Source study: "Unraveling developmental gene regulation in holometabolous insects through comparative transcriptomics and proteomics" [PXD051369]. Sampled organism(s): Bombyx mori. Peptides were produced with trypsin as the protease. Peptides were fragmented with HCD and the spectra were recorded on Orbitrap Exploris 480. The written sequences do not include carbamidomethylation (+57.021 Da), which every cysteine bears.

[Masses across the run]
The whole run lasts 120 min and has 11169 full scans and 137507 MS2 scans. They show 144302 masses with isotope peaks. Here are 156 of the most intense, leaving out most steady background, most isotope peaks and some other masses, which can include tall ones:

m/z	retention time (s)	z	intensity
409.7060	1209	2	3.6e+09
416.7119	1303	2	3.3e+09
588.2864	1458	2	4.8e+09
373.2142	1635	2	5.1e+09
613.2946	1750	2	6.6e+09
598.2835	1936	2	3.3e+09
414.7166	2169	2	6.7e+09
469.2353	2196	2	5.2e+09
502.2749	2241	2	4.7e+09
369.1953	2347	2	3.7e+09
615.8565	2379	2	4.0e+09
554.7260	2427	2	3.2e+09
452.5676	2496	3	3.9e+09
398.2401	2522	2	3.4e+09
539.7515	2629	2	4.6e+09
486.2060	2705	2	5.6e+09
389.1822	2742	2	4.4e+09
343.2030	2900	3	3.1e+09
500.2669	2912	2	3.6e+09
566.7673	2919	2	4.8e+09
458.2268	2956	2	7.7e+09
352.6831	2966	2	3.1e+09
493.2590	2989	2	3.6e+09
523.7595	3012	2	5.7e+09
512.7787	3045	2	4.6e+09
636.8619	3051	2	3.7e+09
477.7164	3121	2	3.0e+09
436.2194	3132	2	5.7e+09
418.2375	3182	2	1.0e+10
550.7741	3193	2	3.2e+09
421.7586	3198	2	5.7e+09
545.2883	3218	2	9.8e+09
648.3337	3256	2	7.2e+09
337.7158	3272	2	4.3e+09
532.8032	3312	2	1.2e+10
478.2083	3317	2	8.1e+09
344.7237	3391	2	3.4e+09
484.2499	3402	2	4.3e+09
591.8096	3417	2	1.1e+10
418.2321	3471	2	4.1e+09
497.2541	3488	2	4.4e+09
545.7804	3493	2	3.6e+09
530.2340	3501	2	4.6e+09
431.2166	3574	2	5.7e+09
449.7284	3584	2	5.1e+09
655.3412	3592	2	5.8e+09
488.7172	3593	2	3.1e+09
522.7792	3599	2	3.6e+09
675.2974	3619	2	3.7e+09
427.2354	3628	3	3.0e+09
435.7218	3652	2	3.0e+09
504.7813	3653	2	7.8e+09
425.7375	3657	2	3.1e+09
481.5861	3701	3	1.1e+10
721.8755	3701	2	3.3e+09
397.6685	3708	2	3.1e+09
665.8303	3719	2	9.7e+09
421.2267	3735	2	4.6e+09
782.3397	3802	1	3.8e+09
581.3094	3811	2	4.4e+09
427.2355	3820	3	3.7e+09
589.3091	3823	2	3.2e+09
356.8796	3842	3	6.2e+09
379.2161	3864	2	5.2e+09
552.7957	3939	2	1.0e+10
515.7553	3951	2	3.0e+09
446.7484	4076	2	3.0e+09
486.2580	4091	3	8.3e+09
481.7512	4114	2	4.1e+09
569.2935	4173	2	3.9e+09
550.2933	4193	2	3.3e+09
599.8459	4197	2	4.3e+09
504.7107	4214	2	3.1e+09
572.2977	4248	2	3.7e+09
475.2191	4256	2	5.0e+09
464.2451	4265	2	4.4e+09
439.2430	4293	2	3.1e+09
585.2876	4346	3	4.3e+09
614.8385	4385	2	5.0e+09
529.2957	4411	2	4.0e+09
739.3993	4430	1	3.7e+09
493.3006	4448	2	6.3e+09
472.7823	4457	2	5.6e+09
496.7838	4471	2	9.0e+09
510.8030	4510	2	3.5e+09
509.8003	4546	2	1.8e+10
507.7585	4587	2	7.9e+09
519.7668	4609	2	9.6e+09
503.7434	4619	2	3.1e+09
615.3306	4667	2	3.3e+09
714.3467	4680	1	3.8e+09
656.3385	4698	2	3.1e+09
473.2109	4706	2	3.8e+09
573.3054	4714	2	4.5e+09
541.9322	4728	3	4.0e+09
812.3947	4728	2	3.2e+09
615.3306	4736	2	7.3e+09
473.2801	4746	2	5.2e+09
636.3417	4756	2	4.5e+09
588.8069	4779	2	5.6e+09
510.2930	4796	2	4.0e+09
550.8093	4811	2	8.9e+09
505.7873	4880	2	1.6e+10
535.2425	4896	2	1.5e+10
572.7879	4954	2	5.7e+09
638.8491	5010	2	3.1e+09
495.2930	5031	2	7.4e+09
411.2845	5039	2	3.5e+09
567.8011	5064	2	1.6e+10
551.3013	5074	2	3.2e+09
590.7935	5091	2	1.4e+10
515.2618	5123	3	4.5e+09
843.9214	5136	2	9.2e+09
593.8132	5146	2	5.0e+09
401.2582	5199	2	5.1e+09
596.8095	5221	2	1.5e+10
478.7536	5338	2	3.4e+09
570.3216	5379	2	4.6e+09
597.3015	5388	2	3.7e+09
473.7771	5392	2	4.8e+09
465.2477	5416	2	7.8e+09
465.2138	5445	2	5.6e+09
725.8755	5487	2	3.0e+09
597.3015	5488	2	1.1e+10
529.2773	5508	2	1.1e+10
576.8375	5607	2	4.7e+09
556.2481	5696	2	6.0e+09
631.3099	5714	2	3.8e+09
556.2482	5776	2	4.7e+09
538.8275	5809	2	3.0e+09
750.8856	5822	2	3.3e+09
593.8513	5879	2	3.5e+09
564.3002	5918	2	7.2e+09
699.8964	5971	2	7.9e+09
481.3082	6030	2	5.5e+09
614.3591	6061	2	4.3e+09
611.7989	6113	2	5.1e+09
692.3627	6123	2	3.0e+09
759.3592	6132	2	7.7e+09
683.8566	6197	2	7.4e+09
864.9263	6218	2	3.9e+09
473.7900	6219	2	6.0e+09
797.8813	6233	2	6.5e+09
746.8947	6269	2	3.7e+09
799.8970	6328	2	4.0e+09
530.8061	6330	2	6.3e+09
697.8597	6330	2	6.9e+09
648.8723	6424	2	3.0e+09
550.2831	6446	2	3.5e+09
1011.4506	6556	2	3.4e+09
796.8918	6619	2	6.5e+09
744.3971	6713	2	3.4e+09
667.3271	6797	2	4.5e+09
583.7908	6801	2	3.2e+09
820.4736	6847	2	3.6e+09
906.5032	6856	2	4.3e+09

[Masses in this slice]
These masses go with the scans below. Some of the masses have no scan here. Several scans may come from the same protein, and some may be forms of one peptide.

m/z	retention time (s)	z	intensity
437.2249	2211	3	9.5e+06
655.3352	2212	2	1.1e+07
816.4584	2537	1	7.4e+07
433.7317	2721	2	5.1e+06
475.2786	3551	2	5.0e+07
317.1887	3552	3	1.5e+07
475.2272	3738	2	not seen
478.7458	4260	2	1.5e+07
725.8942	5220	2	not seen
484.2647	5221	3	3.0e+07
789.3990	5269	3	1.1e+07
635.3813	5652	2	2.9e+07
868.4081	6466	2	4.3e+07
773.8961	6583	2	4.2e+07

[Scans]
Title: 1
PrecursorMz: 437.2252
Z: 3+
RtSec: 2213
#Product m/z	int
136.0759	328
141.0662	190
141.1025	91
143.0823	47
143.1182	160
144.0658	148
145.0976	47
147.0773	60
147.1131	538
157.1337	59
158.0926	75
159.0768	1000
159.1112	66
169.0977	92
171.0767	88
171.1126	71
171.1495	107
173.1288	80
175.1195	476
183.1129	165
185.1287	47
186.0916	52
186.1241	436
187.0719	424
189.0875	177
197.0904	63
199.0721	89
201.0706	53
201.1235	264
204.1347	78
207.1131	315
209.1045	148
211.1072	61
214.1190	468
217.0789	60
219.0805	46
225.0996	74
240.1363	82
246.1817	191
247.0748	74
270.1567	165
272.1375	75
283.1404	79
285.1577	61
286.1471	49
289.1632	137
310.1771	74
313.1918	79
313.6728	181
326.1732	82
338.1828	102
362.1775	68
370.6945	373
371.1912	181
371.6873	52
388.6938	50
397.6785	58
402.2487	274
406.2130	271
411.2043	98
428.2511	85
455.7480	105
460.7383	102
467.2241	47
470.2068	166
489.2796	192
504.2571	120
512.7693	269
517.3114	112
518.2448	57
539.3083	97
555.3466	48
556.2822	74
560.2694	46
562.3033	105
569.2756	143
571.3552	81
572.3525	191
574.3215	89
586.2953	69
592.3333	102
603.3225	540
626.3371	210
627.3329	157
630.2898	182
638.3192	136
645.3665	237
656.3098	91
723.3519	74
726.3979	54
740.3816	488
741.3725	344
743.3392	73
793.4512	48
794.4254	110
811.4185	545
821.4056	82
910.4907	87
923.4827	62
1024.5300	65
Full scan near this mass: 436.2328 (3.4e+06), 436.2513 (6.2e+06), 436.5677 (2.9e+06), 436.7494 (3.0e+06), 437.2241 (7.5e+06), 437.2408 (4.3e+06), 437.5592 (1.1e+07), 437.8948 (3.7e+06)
Peak identities: y1-NH3 (158.0926), a2 (159.0768), y1 (175.1195), b2 (187.0719), y2-NH3 (272.1375), internal-AVN (285.1577), y2 (289.1632), y6-NH3²⁺ (362.1775), y6²⁺ (370.6945), y3 (402.2487), y7²⁺ (406.2130), b8²⁺ (411.2043), y8²⁺ (455.7480), y4 (489.2796), y9-NH3²⁺ (504.2571), y9²⁺ (512.7693), y10²⁺ (562.3033), y5-NH3 (586.2953), y5 (603.3225), y6-NH3 (723.3519), y6 (740.3816), y7 (811.4185), y8 (910.4907), y9 (1024.5300)
Matches:
  DAVNVAHNSINR - 0.99
From: Cyclin-Q (101735856, A0A8R1WER1)

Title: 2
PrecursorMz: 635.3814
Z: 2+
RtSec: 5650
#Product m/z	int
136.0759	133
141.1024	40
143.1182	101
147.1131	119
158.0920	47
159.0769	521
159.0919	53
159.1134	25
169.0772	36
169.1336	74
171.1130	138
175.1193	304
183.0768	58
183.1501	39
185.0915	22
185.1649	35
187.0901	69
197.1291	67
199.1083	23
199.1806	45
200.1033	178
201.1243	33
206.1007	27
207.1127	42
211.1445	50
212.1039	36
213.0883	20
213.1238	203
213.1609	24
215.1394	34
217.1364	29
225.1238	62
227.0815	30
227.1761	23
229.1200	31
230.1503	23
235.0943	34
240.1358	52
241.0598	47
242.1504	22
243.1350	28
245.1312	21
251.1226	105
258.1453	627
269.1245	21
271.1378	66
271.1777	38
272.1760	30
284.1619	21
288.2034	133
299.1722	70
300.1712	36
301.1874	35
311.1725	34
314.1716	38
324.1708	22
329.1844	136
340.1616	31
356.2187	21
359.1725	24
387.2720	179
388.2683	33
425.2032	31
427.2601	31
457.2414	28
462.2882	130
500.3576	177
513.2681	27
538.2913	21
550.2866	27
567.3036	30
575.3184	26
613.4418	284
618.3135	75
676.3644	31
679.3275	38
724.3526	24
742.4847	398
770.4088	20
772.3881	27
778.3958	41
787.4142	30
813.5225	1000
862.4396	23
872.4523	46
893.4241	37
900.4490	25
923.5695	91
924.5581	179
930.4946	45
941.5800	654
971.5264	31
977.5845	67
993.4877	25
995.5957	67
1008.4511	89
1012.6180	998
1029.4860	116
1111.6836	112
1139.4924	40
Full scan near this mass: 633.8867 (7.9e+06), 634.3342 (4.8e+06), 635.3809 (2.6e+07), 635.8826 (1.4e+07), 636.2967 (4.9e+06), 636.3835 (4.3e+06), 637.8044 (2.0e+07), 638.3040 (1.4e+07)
Peak identities: internal-AV-CO (143.1182), y1-NH3 (158.0920), b2 (159.0769), internal-AV (171.1130), y1 (175.1193), internal-LV-CO (185.1649), internal-LL-CO (199.1806), internal-AQ (200.1033), internal-LV (213.1609), internal-EL-CO (215.1394), internal-EL-H2O (225.1238), internal-LL (227.1761), a3 (230.1503), b3-H2O (240.1358), internal-AVA (242.1504), internal-EL (243.1350), b3 (258.1453), y2-NH3 (271.1777), y2 (288.2034), internal-VAQ (299.1722), a4 (301.1874), b4-H2O (311.1725), internal-AEL (314.1716), b4 (329.1844), internal-ELL (356.2187), y3 (387.2720), b5 (457.2414), y8-H2O²⁺ (462.2882), y4 (500.3576), y5 (613.4418), y6 (742.4847), b8 (770.4088), y7 (813.5225), y8-H2O (923.5695), y8-NH3 (924.5581), y8 (941.5800), y9-NH3 (995.5957), y9 (1012.6180), y10 (1111.6836)
Matches:
  SAVAQAELLVLR - 0.99
From: Cyclin-Q (101735856, A0A8R1WER1)

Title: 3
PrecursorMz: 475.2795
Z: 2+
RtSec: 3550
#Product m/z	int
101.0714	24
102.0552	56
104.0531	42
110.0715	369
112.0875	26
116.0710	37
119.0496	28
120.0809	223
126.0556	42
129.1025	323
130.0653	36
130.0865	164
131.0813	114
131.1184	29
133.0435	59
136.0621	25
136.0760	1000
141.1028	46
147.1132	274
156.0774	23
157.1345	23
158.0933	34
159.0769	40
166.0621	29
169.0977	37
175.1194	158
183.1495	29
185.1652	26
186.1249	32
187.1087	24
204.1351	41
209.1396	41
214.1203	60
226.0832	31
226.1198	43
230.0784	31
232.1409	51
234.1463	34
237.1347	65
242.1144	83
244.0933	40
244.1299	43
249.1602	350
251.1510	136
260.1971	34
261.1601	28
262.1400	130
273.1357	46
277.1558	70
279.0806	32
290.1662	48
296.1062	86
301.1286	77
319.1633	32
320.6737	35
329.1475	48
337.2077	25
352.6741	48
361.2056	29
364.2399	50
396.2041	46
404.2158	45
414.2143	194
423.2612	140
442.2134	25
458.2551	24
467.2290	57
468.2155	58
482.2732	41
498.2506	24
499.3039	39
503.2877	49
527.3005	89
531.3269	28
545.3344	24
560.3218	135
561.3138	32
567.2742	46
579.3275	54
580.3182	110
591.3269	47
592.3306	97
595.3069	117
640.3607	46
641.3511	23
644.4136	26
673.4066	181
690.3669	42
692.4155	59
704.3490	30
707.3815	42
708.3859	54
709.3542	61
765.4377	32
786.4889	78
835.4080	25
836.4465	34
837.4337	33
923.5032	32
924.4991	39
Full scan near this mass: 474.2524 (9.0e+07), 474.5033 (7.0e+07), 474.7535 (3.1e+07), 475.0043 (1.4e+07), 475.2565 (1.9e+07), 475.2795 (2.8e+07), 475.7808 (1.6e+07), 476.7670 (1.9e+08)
Peak identities: immonium H (110.0715), y1-H2O (129.1025), y1-NH3 (130.0865), immonium Y (136.0760), y1 (147.1132), a2 (249.1602), y2 (260.1971), b2 (277.1558), y5²⁺ (337.2077), internal-LHY (414.2143), y3 (423.2612), a4 (499.3039), b4 (527.3005), y4 (560.3218), y5 (673.4066), b5 (690.3669), y6 (786.4889)
Matches:
  YLLHYLK - 0.99
From: Cyclin-Q (101735856, A0A8R1WER1)

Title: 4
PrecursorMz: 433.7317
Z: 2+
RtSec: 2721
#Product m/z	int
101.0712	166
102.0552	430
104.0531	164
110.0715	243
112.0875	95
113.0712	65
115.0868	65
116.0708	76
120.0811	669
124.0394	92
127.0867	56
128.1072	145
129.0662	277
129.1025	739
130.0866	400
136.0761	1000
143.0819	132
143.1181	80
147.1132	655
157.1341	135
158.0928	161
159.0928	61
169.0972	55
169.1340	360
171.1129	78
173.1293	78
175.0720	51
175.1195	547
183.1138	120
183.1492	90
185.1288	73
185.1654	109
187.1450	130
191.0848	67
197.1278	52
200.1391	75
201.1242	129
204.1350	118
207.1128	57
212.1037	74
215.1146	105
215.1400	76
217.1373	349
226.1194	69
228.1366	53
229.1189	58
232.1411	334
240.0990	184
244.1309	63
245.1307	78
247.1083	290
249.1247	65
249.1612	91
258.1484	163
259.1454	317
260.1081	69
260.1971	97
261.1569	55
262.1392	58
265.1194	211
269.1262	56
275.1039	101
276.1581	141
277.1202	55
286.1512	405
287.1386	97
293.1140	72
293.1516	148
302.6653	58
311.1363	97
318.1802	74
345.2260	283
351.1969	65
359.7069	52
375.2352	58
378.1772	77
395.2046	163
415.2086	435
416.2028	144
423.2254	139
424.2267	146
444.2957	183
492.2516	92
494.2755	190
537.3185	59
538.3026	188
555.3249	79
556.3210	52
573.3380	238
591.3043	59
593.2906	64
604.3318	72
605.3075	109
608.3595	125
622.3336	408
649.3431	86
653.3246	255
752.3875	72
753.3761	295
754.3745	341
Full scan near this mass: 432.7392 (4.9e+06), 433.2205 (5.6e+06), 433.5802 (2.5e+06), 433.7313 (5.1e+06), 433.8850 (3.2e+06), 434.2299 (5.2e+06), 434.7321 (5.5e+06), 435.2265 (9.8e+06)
Peak identities: immonium Q (101.0712), immonium M (104.0531), immonium R-NH3 (112.0875), immonium Y (136.0761), y1-NH3 (158.0928), y1 (175.1195), y2-NH3 (215.1146), a2 (217.1373), y2 (232.1411), b2 (245.1307), y3-NH3 (378.1772), y3 (395.2046), y4 (494.2755), y5-NH3 (605.3075), y5 (622.3336), y6 (753.3761)
Matches:
  IMQVYGR - 0.99
From: Cyclin-Q (101735856, A0A8R1WER1)

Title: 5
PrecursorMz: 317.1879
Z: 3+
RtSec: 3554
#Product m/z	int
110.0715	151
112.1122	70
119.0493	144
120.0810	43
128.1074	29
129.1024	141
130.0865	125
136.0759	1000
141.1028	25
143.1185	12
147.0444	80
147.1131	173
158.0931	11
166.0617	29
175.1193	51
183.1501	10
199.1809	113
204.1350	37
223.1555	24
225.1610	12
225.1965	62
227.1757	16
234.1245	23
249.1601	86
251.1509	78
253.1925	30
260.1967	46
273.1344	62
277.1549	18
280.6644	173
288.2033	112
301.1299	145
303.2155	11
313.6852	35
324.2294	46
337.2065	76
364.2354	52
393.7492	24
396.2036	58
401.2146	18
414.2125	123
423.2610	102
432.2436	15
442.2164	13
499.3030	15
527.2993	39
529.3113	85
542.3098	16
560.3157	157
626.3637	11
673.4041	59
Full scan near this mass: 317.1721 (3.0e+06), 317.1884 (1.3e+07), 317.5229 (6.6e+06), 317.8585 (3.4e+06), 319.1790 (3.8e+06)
Same neutral mass as scan 3, at another charge and at about the same time. Recurring here: that scan's b2, b4, y1, y2, y3, y4, y5 and y5²⁺.
Peak identities: immonium H (110.0715), y1-H2O (129.1024), y1-NH3 (130.0865), immonium Y (136.0759), y1 (147.1131), internal-LL-CO (199.1809), internal-LH-CO (223.1555), internal-LL (227.1757), a2 (249.1601), internal-LH (251.1509), y2 (260.1967), internal-HY-CO (273.1344), b2 (277.1549), y4²⁺ (280.6644), internal-HY (301.1299), y5²⁺ (337.2065), internal-LLH (364.2354), y6²⁺ (393.7492), internal-LHY (414.2125), y3 (423.2610), a4 (499.3030), b4 (527.2993), y4-H2O (542.3098), y4 (560.3157), y5 (673.4041)
Matches:
  YLLHYLK - 0.99
From: Cyclin-Q (101735856, A0A8R1WER1)

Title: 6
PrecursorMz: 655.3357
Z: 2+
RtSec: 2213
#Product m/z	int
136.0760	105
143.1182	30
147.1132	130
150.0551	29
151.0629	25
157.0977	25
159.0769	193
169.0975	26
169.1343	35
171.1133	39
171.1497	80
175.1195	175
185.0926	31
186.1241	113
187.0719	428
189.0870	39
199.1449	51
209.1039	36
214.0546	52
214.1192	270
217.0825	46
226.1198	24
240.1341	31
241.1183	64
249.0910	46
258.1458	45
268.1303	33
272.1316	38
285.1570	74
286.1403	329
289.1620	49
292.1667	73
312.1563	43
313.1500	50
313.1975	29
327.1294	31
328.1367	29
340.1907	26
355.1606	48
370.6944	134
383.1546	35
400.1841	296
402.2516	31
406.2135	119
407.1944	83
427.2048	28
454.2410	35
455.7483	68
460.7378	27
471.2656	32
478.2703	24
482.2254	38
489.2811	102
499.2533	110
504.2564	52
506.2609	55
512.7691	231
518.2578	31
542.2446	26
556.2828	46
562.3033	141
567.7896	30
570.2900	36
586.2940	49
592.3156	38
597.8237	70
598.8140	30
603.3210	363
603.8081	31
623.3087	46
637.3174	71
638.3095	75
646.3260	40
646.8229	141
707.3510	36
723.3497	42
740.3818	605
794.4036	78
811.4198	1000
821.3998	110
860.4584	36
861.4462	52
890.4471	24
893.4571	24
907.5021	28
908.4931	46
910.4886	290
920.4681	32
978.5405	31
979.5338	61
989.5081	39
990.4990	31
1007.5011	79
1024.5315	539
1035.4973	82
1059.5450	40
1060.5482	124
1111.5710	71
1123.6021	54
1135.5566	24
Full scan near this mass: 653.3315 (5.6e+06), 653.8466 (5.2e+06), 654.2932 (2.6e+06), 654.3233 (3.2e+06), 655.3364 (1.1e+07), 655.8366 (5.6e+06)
The same neutral mass as scan 1, in a different charge state and at about the same time. Recurring here: scan 1's y6²⁺, y7, y7²⁺, y8, y8²⁺, y9, y9²⁺ and y10²⁺.
Peak identities: internal-AV-CO (143.1182), a2 (159.0769), internal-AV (171.1133), y1 (175.1195), internal-VN-CO (186.1241), b2 (187.0719), internal-AH (209.1039), internal-VN (214.1192), a3 (258.1458), b3-H2O (268.1303), internal-AVN (285.1570), b3 (286.1403), y2 (289.1620), y6²⁺ (370.6944), b4-NH3 (383.1546), b4 (400.1841), y3 (402.2516), y7²⁺ (406.2135), y8²⁺ (455.7483), y4-H2O (471.2656), b5-NH3 (482.2254), y4 (489.2811), b5 (499.2533), y9-NH3²⁺ (504.2564), y9²⁺ (512.7691), y10²⁺ (562.3033), b6 (570.2900), y5-NH3 (586.2940), y11²⁺ (597.8237), y5 (603.3210), precursor-H2O²⁺ (646.3260), precursor-NH3²⁺ (646.8229), b7 (707.3510), y6-NH3 (723.3497), y6 (740.3818), y7 (811.4198), b8 (821.3998), y8-NH3 (893.4571), y8 (910.4886), y9-NH3 (1007.5011), y9 (1024.5315), y10 (1123.6021), b11 (1135.5566)
Matches:
  DAVNVAHNSINR - 0.99
From: Cyclin-Q (101735856, A0A8R1WER1)

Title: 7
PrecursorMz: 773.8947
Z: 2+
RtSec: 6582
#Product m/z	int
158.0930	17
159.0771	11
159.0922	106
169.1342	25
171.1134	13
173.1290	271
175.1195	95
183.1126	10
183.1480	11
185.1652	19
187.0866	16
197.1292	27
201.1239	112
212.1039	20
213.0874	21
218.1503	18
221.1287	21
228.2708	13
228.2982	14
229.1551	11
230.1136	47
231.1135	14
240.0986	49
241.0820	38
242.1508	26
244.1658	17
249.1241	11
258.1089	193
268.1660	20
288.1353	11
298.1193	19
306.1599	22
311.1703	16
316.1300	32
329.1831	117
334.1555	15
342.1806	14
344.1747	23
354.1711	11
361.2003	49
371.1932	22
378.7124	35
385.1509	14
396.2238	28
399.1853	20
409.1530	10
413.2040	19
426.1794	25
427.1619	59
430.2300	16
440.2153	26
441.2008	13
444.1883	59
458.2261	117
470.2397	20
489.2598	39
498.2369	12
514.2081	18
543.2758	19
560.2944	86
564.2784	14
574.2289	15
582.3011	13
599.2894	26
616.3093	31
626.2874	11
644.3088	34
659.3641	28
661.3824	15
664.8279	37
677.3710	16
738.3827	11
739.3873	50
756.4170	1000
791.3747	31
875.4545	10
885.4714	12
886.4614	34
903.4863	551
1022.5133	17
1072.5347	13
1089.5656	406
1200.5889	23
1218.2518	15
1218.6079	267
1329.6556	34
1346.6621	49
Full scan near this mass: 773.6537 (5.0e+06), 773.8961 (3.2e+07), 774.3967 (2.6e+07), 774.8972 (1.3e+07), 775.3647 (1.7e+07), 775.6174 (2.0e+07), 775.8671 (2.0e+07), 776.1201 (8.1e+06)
Peak identities: y1-NH3 (158.0930), immonium W (159.0922), internal-PV-CO (169.1342), internal-VA (171.1134), a2 (173.1290), y1 (175.1195), b2-H2O (183.1126), internal-PV (197.1292), b2 (201.1239), internal-QE-CO (230.1136), internal-QE-H2O (240.0986), internal-LQ (242.1508), internal-QE (258.1089), internal-PVA (268.1660), internal-EW-CO (288.1353), internal-EW-H2O (298.1193), internal-WF-CO (306.1599), b3-H2O (311.1703), internal-EW (316.1300), b3 (329.1831), internal-WF (334.1555), y2-NH3 (344.1747), y2 (361.2003), internal-LQE (371.1932), y6²⁺ (378.7124), internal-PVAQ (396.2238), internal-QEW-H2O (426.1794), a4 (430.2300), b4-H2O (440.2153), b4-NH3 (441.2008), internal-QEW (444.1883), b4 (458.2261), y3 (489.2598), y4 (560.2944), internal-PVAQW (582.3011), a5 (616.3093), b5 (644.3088), y5 (659.3641), y10-H2O²⁺ (664.8279), y6-NH3 (739.3873), y6 (756.4170), b6 (791.3747), y7-NH3 (886.4614), y7 (903.4863), y8-NH3 (1072.5347), y8 (1089.5656), y9-H2O (1200.5889), y9 (1218.6079), y10 (1346.6621)
Matches:
  SLQEWFPVAQWR - 0.99
From: Cyclin-Q (101735856, A0A8R1WER1)

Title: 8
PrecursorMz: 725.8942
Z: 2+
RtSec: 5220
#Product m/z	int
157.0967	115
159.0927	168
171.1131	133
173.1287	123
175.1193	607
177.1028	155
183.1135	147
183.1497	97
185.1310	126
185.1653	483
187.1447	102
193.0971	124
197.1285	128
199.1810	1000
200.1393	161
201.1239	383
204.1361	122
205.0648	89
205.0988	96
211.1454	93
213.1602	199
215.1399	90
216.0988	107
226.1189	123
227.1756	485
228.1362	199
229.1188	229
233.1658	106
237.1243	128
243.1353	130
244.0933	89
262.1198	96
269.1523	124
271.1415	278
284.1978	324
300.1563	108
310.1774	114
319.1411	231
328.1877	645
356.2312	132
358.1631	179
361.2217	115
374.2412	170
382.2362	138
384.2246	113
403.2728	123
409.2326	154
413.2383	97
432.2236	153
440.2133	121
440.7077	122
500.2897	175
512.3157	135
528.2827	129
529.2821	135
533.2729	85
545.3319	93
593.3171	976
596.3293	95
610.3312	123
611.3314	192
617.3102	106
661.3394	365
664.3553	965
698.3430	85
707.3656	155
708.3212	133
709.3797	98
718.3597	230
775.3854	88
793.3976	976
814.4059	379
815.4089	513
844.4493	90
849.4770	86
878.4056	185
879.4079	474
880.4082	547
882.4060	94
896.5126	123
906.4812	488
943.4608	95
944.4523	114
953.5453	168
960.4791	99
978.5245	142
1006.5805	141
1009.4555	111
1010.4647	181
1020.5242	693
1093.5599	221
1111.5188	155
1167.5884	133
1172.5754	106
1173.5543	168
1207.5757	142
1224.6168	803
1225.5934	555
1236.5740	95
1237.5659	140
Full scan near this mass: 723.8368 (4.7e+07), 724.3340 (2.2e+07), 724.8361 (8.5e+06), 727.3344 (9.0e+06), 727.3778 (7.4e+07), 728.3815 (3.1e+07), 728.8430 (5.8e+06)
Peak identities: y1 (175.1193), a2 (199.1810), b2 (227.1756), b3 (284.1978), internal-GFN (319.1411), y3 (409.2326), internal-LGFN (432.2236), b5-NH3 (528.2827), y5 (593.3171), y6 (664.3553), y7-H2O (775.3854), y7 (793.3976), y8 (906.4812), y9 (1020.5242), y10 (1167.5884), y11 (1224.6168)
Matches:
  LLGFNLEAPSPHR - 0.99
From: Cyclin-Q (101735856, A0A8R1WER1)

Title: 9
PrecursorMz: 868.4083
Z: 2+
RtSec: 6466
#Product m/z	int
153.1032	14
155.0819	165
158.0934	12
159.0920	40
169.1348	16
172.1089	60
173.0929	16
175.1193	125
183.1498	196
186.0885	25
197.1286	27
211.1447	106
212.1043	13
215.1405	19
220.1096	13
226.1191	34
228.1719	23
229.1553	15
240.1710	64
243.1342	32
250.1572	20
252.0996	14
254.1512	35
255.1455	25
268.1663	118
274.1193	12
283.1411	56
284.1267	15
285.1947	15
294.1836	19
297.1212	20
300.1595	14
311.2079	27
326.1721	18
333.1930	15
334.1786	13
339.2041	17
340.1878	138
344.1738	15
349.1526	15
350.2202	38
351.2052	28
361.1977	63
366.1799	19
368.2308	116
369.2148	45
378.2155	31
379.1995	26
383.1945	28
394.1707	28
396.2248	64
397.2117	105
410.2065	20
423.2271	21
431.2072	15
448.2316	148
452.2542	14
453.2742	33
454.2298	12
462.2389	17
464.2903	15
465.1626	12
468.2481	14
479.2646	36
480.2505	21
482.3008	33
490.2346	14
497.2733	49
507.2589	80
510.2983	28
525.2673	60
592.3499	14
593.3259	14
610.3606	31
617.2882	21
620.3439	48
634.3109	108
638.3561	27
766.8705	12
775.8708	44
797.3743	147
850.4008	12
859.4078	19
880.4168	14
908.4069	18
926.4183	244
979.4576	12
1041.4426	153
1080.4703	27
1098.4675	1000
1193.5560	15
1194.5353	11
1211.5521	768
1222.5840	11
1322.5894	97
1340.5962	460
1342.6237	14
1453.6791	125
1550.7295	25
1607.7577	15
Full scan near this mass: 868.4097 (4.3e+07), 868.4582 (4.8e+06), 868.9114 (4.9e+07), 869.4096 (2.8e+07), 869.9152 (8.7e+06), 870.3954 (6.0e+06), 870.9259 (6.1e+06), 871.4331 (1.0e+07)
Peak identities: internal-GP (155.0819), a3 (158.0934), immonium W (159.0920), y1 (175.1193), internal-PL-CO (183.1498), b3 (186.0885), internal-PL (211.1447), internal-LE-CO (215.1405), internal-AGP (226.1191), internal-LE (243.1342), a4 (255.1455), internal-GPL (268.1663), internal-WS (274.1193), b4 (283.1411), internal-AGPL (339.2041), internal-PLE (340.1878), y2-NH3 (344.1738), y2 (361.1977), a5 (368.2308), b5-H2O (378.2155), b5 (396.2248), internal-GPLE (397.2117), y3-NH3 (431.2072), y3 (448.2316), internal-PLEL (453.2742), internal-GDEY (465.1626), a6 (497.2733), b6-H2O (507.2589), b6 (525.2673), a7 (610.3606), y4-NH3 (617.2882), b7-H2O (620.3439), y4 (634.3109), b7 (638.3561), y12-H2O²⁺ (766.8705), y12²⁺ (775.8708), y5 (797.3743), precursor-H2O²⁺ (859.4078), y6-H2O (908.4069), y6 (926.4183), y7 (1041.4426), y8 (1098.4675), y9-NH3 (1194.5353), y9 (1211.5521), y10-H2O (1322.5894), y10 (1340.5962), y11 (1453.6791), y12 (1550.7295), y13 (1607.7577)
Matches:
  GAGPLELGDEYWSWR - 0.99
From: Cyclin-Q (101735856, A0A8R1WER1)

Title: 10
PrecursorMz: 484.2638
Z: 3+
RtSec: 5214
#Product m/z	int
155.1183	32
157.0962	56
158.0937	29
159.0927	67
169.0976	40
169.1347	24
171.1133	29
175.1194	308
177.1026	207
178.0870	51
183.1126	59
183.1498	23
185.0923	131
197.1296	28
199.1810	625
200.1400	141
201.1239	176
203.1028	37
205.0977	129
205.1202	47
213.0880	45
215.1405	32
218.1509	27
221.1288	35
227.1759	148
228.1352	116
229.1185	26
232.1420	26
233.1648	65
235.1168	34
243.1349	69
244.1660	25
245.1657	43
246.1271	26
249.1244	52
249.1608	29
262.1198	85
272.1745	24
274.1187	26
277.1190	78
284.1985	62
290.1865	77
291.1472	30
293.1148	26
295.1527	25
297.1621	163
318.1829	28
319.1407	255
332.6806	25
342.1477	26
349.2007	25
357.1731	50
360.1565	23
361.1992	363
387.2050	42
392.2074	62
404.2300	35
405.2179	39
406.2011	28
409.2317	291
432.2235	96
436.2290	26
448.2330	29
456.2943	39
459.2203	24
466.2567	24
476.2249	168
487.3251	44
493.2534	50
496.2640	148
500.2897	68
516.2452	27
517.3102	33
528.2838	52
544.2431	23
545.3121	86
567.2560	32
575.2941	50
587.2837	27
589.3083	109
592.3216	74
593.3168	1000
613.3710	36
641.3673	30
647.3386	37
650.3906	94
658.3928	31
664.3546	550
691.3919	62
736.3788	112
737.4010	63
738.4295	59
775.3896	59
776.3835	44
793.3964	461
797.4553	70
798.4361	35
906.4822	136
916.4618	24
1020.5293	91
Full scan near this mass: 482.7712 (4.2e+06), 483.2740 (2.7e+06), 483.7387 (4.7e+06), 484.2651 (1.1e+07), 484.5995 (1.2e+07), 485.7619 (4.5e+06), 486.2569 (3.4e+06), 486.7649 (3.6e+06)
The same neutral mass as scan 8, at another charge and at about the same time. The peaks in common include scan 8's b3, y1, y3, y5, y6, y7, y8 and y9.
Peak identities: internal-PS-CO (157.0962), y1-NH3 (158.0937), internal-AP (169.0976), internal-LG (171.1133), y1 (175.1194), internal-GF-CO (177.1026), internal-PS (185.0923), a2 (199.1810), internal-NL-CO (200.1400), internal-GF (205.0977), y3²⁺ (205.1202), internal-LE-CO (215.1405), b2 (227.1759), internal-NL (228.1352), internal-LE (243.1349), internal-FN (262.1198), b3 (284.1985), y2-NH3 (295.1527), y5²⁺ (297.1621), internal-LGF (318.1829), internal-GFN (319.1407), y6²⁺ (332.6806), y3-NH3 (392.2074), y3 (409.2317), internal-LGFN (432.2235), y4 (496.2640), b5-NH3 (528.2838), b5 (545.3121), y5 (593.3168), b6-NH3 (641.3673), b6 (658.3928), y6 (664.3546), y7-H2O (775.3896), y7 (793.3964), y8 (906.4822), y9 (1020.5293)
Matches:
  LLGFNLEAPSPHR - 0.99
From: Cyclin-Q (101735856, A0A8R1WER1)

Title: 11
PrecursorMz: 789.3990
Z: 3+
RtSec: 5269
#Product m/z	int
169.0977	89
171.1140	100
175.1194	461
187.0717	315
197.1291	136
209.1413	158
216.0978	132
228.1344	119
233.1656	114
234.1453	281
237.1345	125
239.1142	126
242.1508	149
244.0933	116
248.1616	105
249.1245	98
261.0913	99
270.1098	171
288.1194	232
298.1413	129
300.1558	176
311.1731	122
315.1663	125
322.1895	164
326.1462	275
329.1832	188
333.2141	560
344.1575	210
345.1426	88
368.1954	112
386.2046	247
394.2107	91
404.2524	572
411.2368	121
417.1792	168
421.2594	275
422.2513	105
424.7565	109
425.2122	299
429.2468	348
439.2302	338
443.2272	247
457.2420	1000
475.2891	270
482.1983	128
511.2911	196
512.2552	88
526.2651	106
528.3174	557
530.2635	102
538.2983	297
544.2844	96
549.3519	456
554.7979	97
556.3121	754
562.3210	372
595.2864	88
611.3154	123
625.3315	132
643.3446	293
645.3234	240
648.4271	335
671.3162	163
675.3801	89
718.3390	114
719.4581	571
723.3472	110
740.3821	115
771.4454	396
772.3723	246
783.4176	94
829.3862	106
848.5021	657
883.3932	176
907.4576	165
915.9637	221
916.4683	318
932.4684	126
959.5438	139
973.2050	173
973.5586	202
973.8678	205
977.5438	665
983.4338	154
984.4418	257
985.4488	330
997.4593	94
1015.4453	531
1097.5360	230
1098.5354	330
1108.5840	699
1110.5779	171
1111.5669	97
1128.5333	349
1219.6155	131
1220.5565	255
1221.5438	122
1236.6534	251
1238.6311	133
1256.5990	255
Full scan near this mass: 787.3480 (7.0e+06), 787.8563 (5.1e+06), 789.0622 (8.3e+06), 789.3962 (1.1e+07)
Peak identities: none
Matches: unassigned

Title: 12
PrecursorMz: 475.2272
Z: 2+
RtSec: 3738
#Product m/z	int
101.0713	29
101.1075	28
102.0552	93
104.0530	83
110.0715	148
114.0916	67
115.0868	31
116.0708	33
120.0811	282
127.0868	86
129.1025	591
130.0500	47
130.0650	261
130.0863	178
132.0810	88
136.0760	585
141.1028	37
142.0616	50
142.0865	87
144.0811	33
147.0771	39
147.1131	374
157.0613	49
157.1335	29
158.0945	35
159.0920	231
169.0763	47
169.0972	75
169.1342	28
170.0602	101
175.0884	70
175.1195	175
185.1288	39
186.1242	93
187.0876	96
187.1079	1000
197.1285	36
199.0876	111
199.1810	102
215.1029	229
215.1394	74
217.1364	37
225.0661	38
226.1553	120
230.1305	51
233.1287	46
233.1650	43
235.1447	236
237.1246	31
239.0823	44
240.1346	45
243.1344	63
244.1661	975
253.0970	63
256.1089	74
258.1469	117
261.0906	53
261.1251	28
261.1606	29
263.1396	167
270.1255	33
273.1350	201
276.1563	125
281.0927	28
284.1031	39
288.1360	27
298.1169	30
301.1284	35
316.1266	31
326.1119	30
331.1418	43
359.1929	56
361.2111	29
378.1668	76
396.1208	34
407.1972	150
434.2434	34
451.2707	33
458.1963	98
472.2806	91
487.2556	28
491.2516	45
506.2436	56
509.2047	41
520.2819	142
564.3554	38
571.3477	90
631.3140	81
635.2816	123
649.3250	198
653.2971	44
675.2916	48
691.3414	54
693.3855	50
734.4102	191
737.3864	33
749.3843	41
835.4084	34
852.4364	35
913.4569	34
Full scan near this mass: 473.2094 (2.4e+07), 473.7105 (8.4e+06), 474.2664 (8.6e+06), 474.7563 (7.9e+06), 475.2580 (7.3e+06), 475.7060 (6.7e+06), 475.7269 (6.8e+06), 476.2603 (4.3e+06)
Peak identities: immonium K (101.1075), immonium E (102.0552), immonium M (104.0530), y1-H2O (129.1025), y1-NH3 (130.0863), y1 (147.1131), immonium W (159.0920), y2-H2O (258.1469), a2 (273.1350), y2 (276.1563), b2-NH3 (284.1031), b2 (301.1284), y3 (407.1972), y4 (520.2819), y5-H2O (631.3140), y5 (649.3250), y6 (835.4084)
Matches:
  NWEIMEK - 0.95
From: Cyclin-Q (101735856, A0A8R1WER1)

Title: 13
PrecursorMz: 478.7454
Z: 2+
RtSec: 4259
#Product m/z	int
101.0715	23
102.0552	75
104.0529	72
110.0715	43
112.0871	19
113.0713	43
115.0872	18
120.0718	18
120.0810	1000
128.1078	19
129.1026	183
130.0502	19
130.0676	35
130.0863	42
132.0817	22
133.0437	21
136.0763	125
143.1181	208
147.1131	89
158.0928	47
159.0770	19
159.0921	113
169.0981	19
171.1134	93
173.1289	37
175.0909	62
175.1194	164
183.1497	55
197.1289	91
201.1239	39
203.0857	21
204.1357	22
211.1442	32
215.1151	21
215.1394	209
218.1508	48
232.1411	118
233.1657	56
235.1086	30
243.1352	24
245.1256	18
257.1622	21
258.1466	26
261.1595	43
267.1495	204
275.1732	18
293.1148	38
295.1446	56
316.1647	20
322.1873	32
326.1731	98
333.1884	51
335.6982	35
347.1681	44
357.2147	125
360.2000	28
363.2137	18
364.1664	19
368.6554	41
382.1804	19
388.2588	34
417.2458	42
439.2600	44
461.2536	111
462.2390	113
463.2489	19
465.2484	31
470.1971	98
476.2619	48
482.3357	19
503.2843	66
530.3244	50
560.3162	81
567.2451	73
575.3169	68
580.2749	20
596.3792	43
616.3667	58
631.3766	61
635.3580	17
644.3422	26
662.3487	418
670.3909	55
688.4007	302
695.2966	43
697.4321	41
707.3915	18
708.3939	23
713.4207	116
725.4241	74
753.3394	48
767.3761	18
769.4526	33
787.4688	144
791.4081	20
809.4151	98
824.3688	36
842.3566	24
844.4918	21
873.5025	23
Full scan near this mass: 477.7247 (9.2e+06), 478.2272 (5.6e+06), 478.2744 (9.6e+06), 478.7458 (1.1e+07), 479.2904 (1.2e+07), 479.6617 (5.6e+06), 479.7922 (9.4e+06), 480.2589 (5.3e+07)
Peak identities: immonium E (102.0552), immonium R-NH3 (112.0871), immonium F (120.0810), y1-NH3 (158.0928), y1 (175.1194), y2-NH3 (245.1256), a2 (267.1495), b2 (295.1446), y3-NH3 (316.1647), y3 (333.1884), b3-H2O (364.1664), b3 (382.1804), y5 (575.3169), y6-H2O (644.3422), y6 (662.3487), y7-H2O (791.4081), y7 (809.4151)
Matches:
  FFSLEASR - 0.99
From: Integrase catalytic domain-containing protein (A0A8R2R4A3)
Likely interfering peptide: GLVGTIIER, charge 2, m/z 479.29; its peaks: b2 (171.1134), y3 (417.2458), y5 (631.3766), y6 (688.4007), y7 (787.4688)

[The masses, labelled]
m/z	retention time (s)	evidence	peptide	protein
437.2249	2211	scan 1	DAVNVAHNSINR	Cyclin-Q (A0A8R1WER1)
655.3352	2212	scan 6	DAVNVAHNSINR	Cyclin-Q (A0A8R1WER1)
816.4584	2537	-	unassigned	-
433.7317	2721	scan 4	IMQVYGR	Cyclin-Q (A0A8R1WER1)
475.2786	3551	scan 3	YLLHYLK	Cyclin-Q (A0A8R1WER1)
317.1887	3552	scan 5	YLLHYLK	Cyclin-Q (A0A8R1WER1)
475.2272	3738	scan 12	NWEIMEK	Cyclin-Q (A0A8R1WER1)
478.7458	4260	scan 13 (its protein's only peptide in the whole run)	FFSLEASR	Integrase catalytic domain-containing protein (A0A8R2R4A3) (rests on one peptide)
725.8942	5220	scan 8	LLGFNLEAPSPHR	Cyclin-Q (A0A8R1WER1)
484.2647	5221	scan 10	LLGFNLEAPSPHR	Cyclin-Q (A0A8R1WER1)
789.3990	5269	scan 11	unassigned	-
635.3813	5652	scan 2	SAVAQAELLVLR	Cyclin-Q (A0A8R1WER1)
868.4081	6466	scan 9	GAGPLELGDEYWSWR	Cyclin-Q (A0A8R1WER1)
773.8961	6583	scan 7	SLQEWFPVAQWR	Cyclin-Q (A0A8R1WER1)

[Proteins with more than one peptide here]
- Scans 1, 2, 3, 4, 5, 6, 7, 8, 9, 10 and 12: 8 peptides of Cyclin-Q (101735856, A0A8R1WER1). These scans cover residues 92-162 and 232-245 of its 250 residues.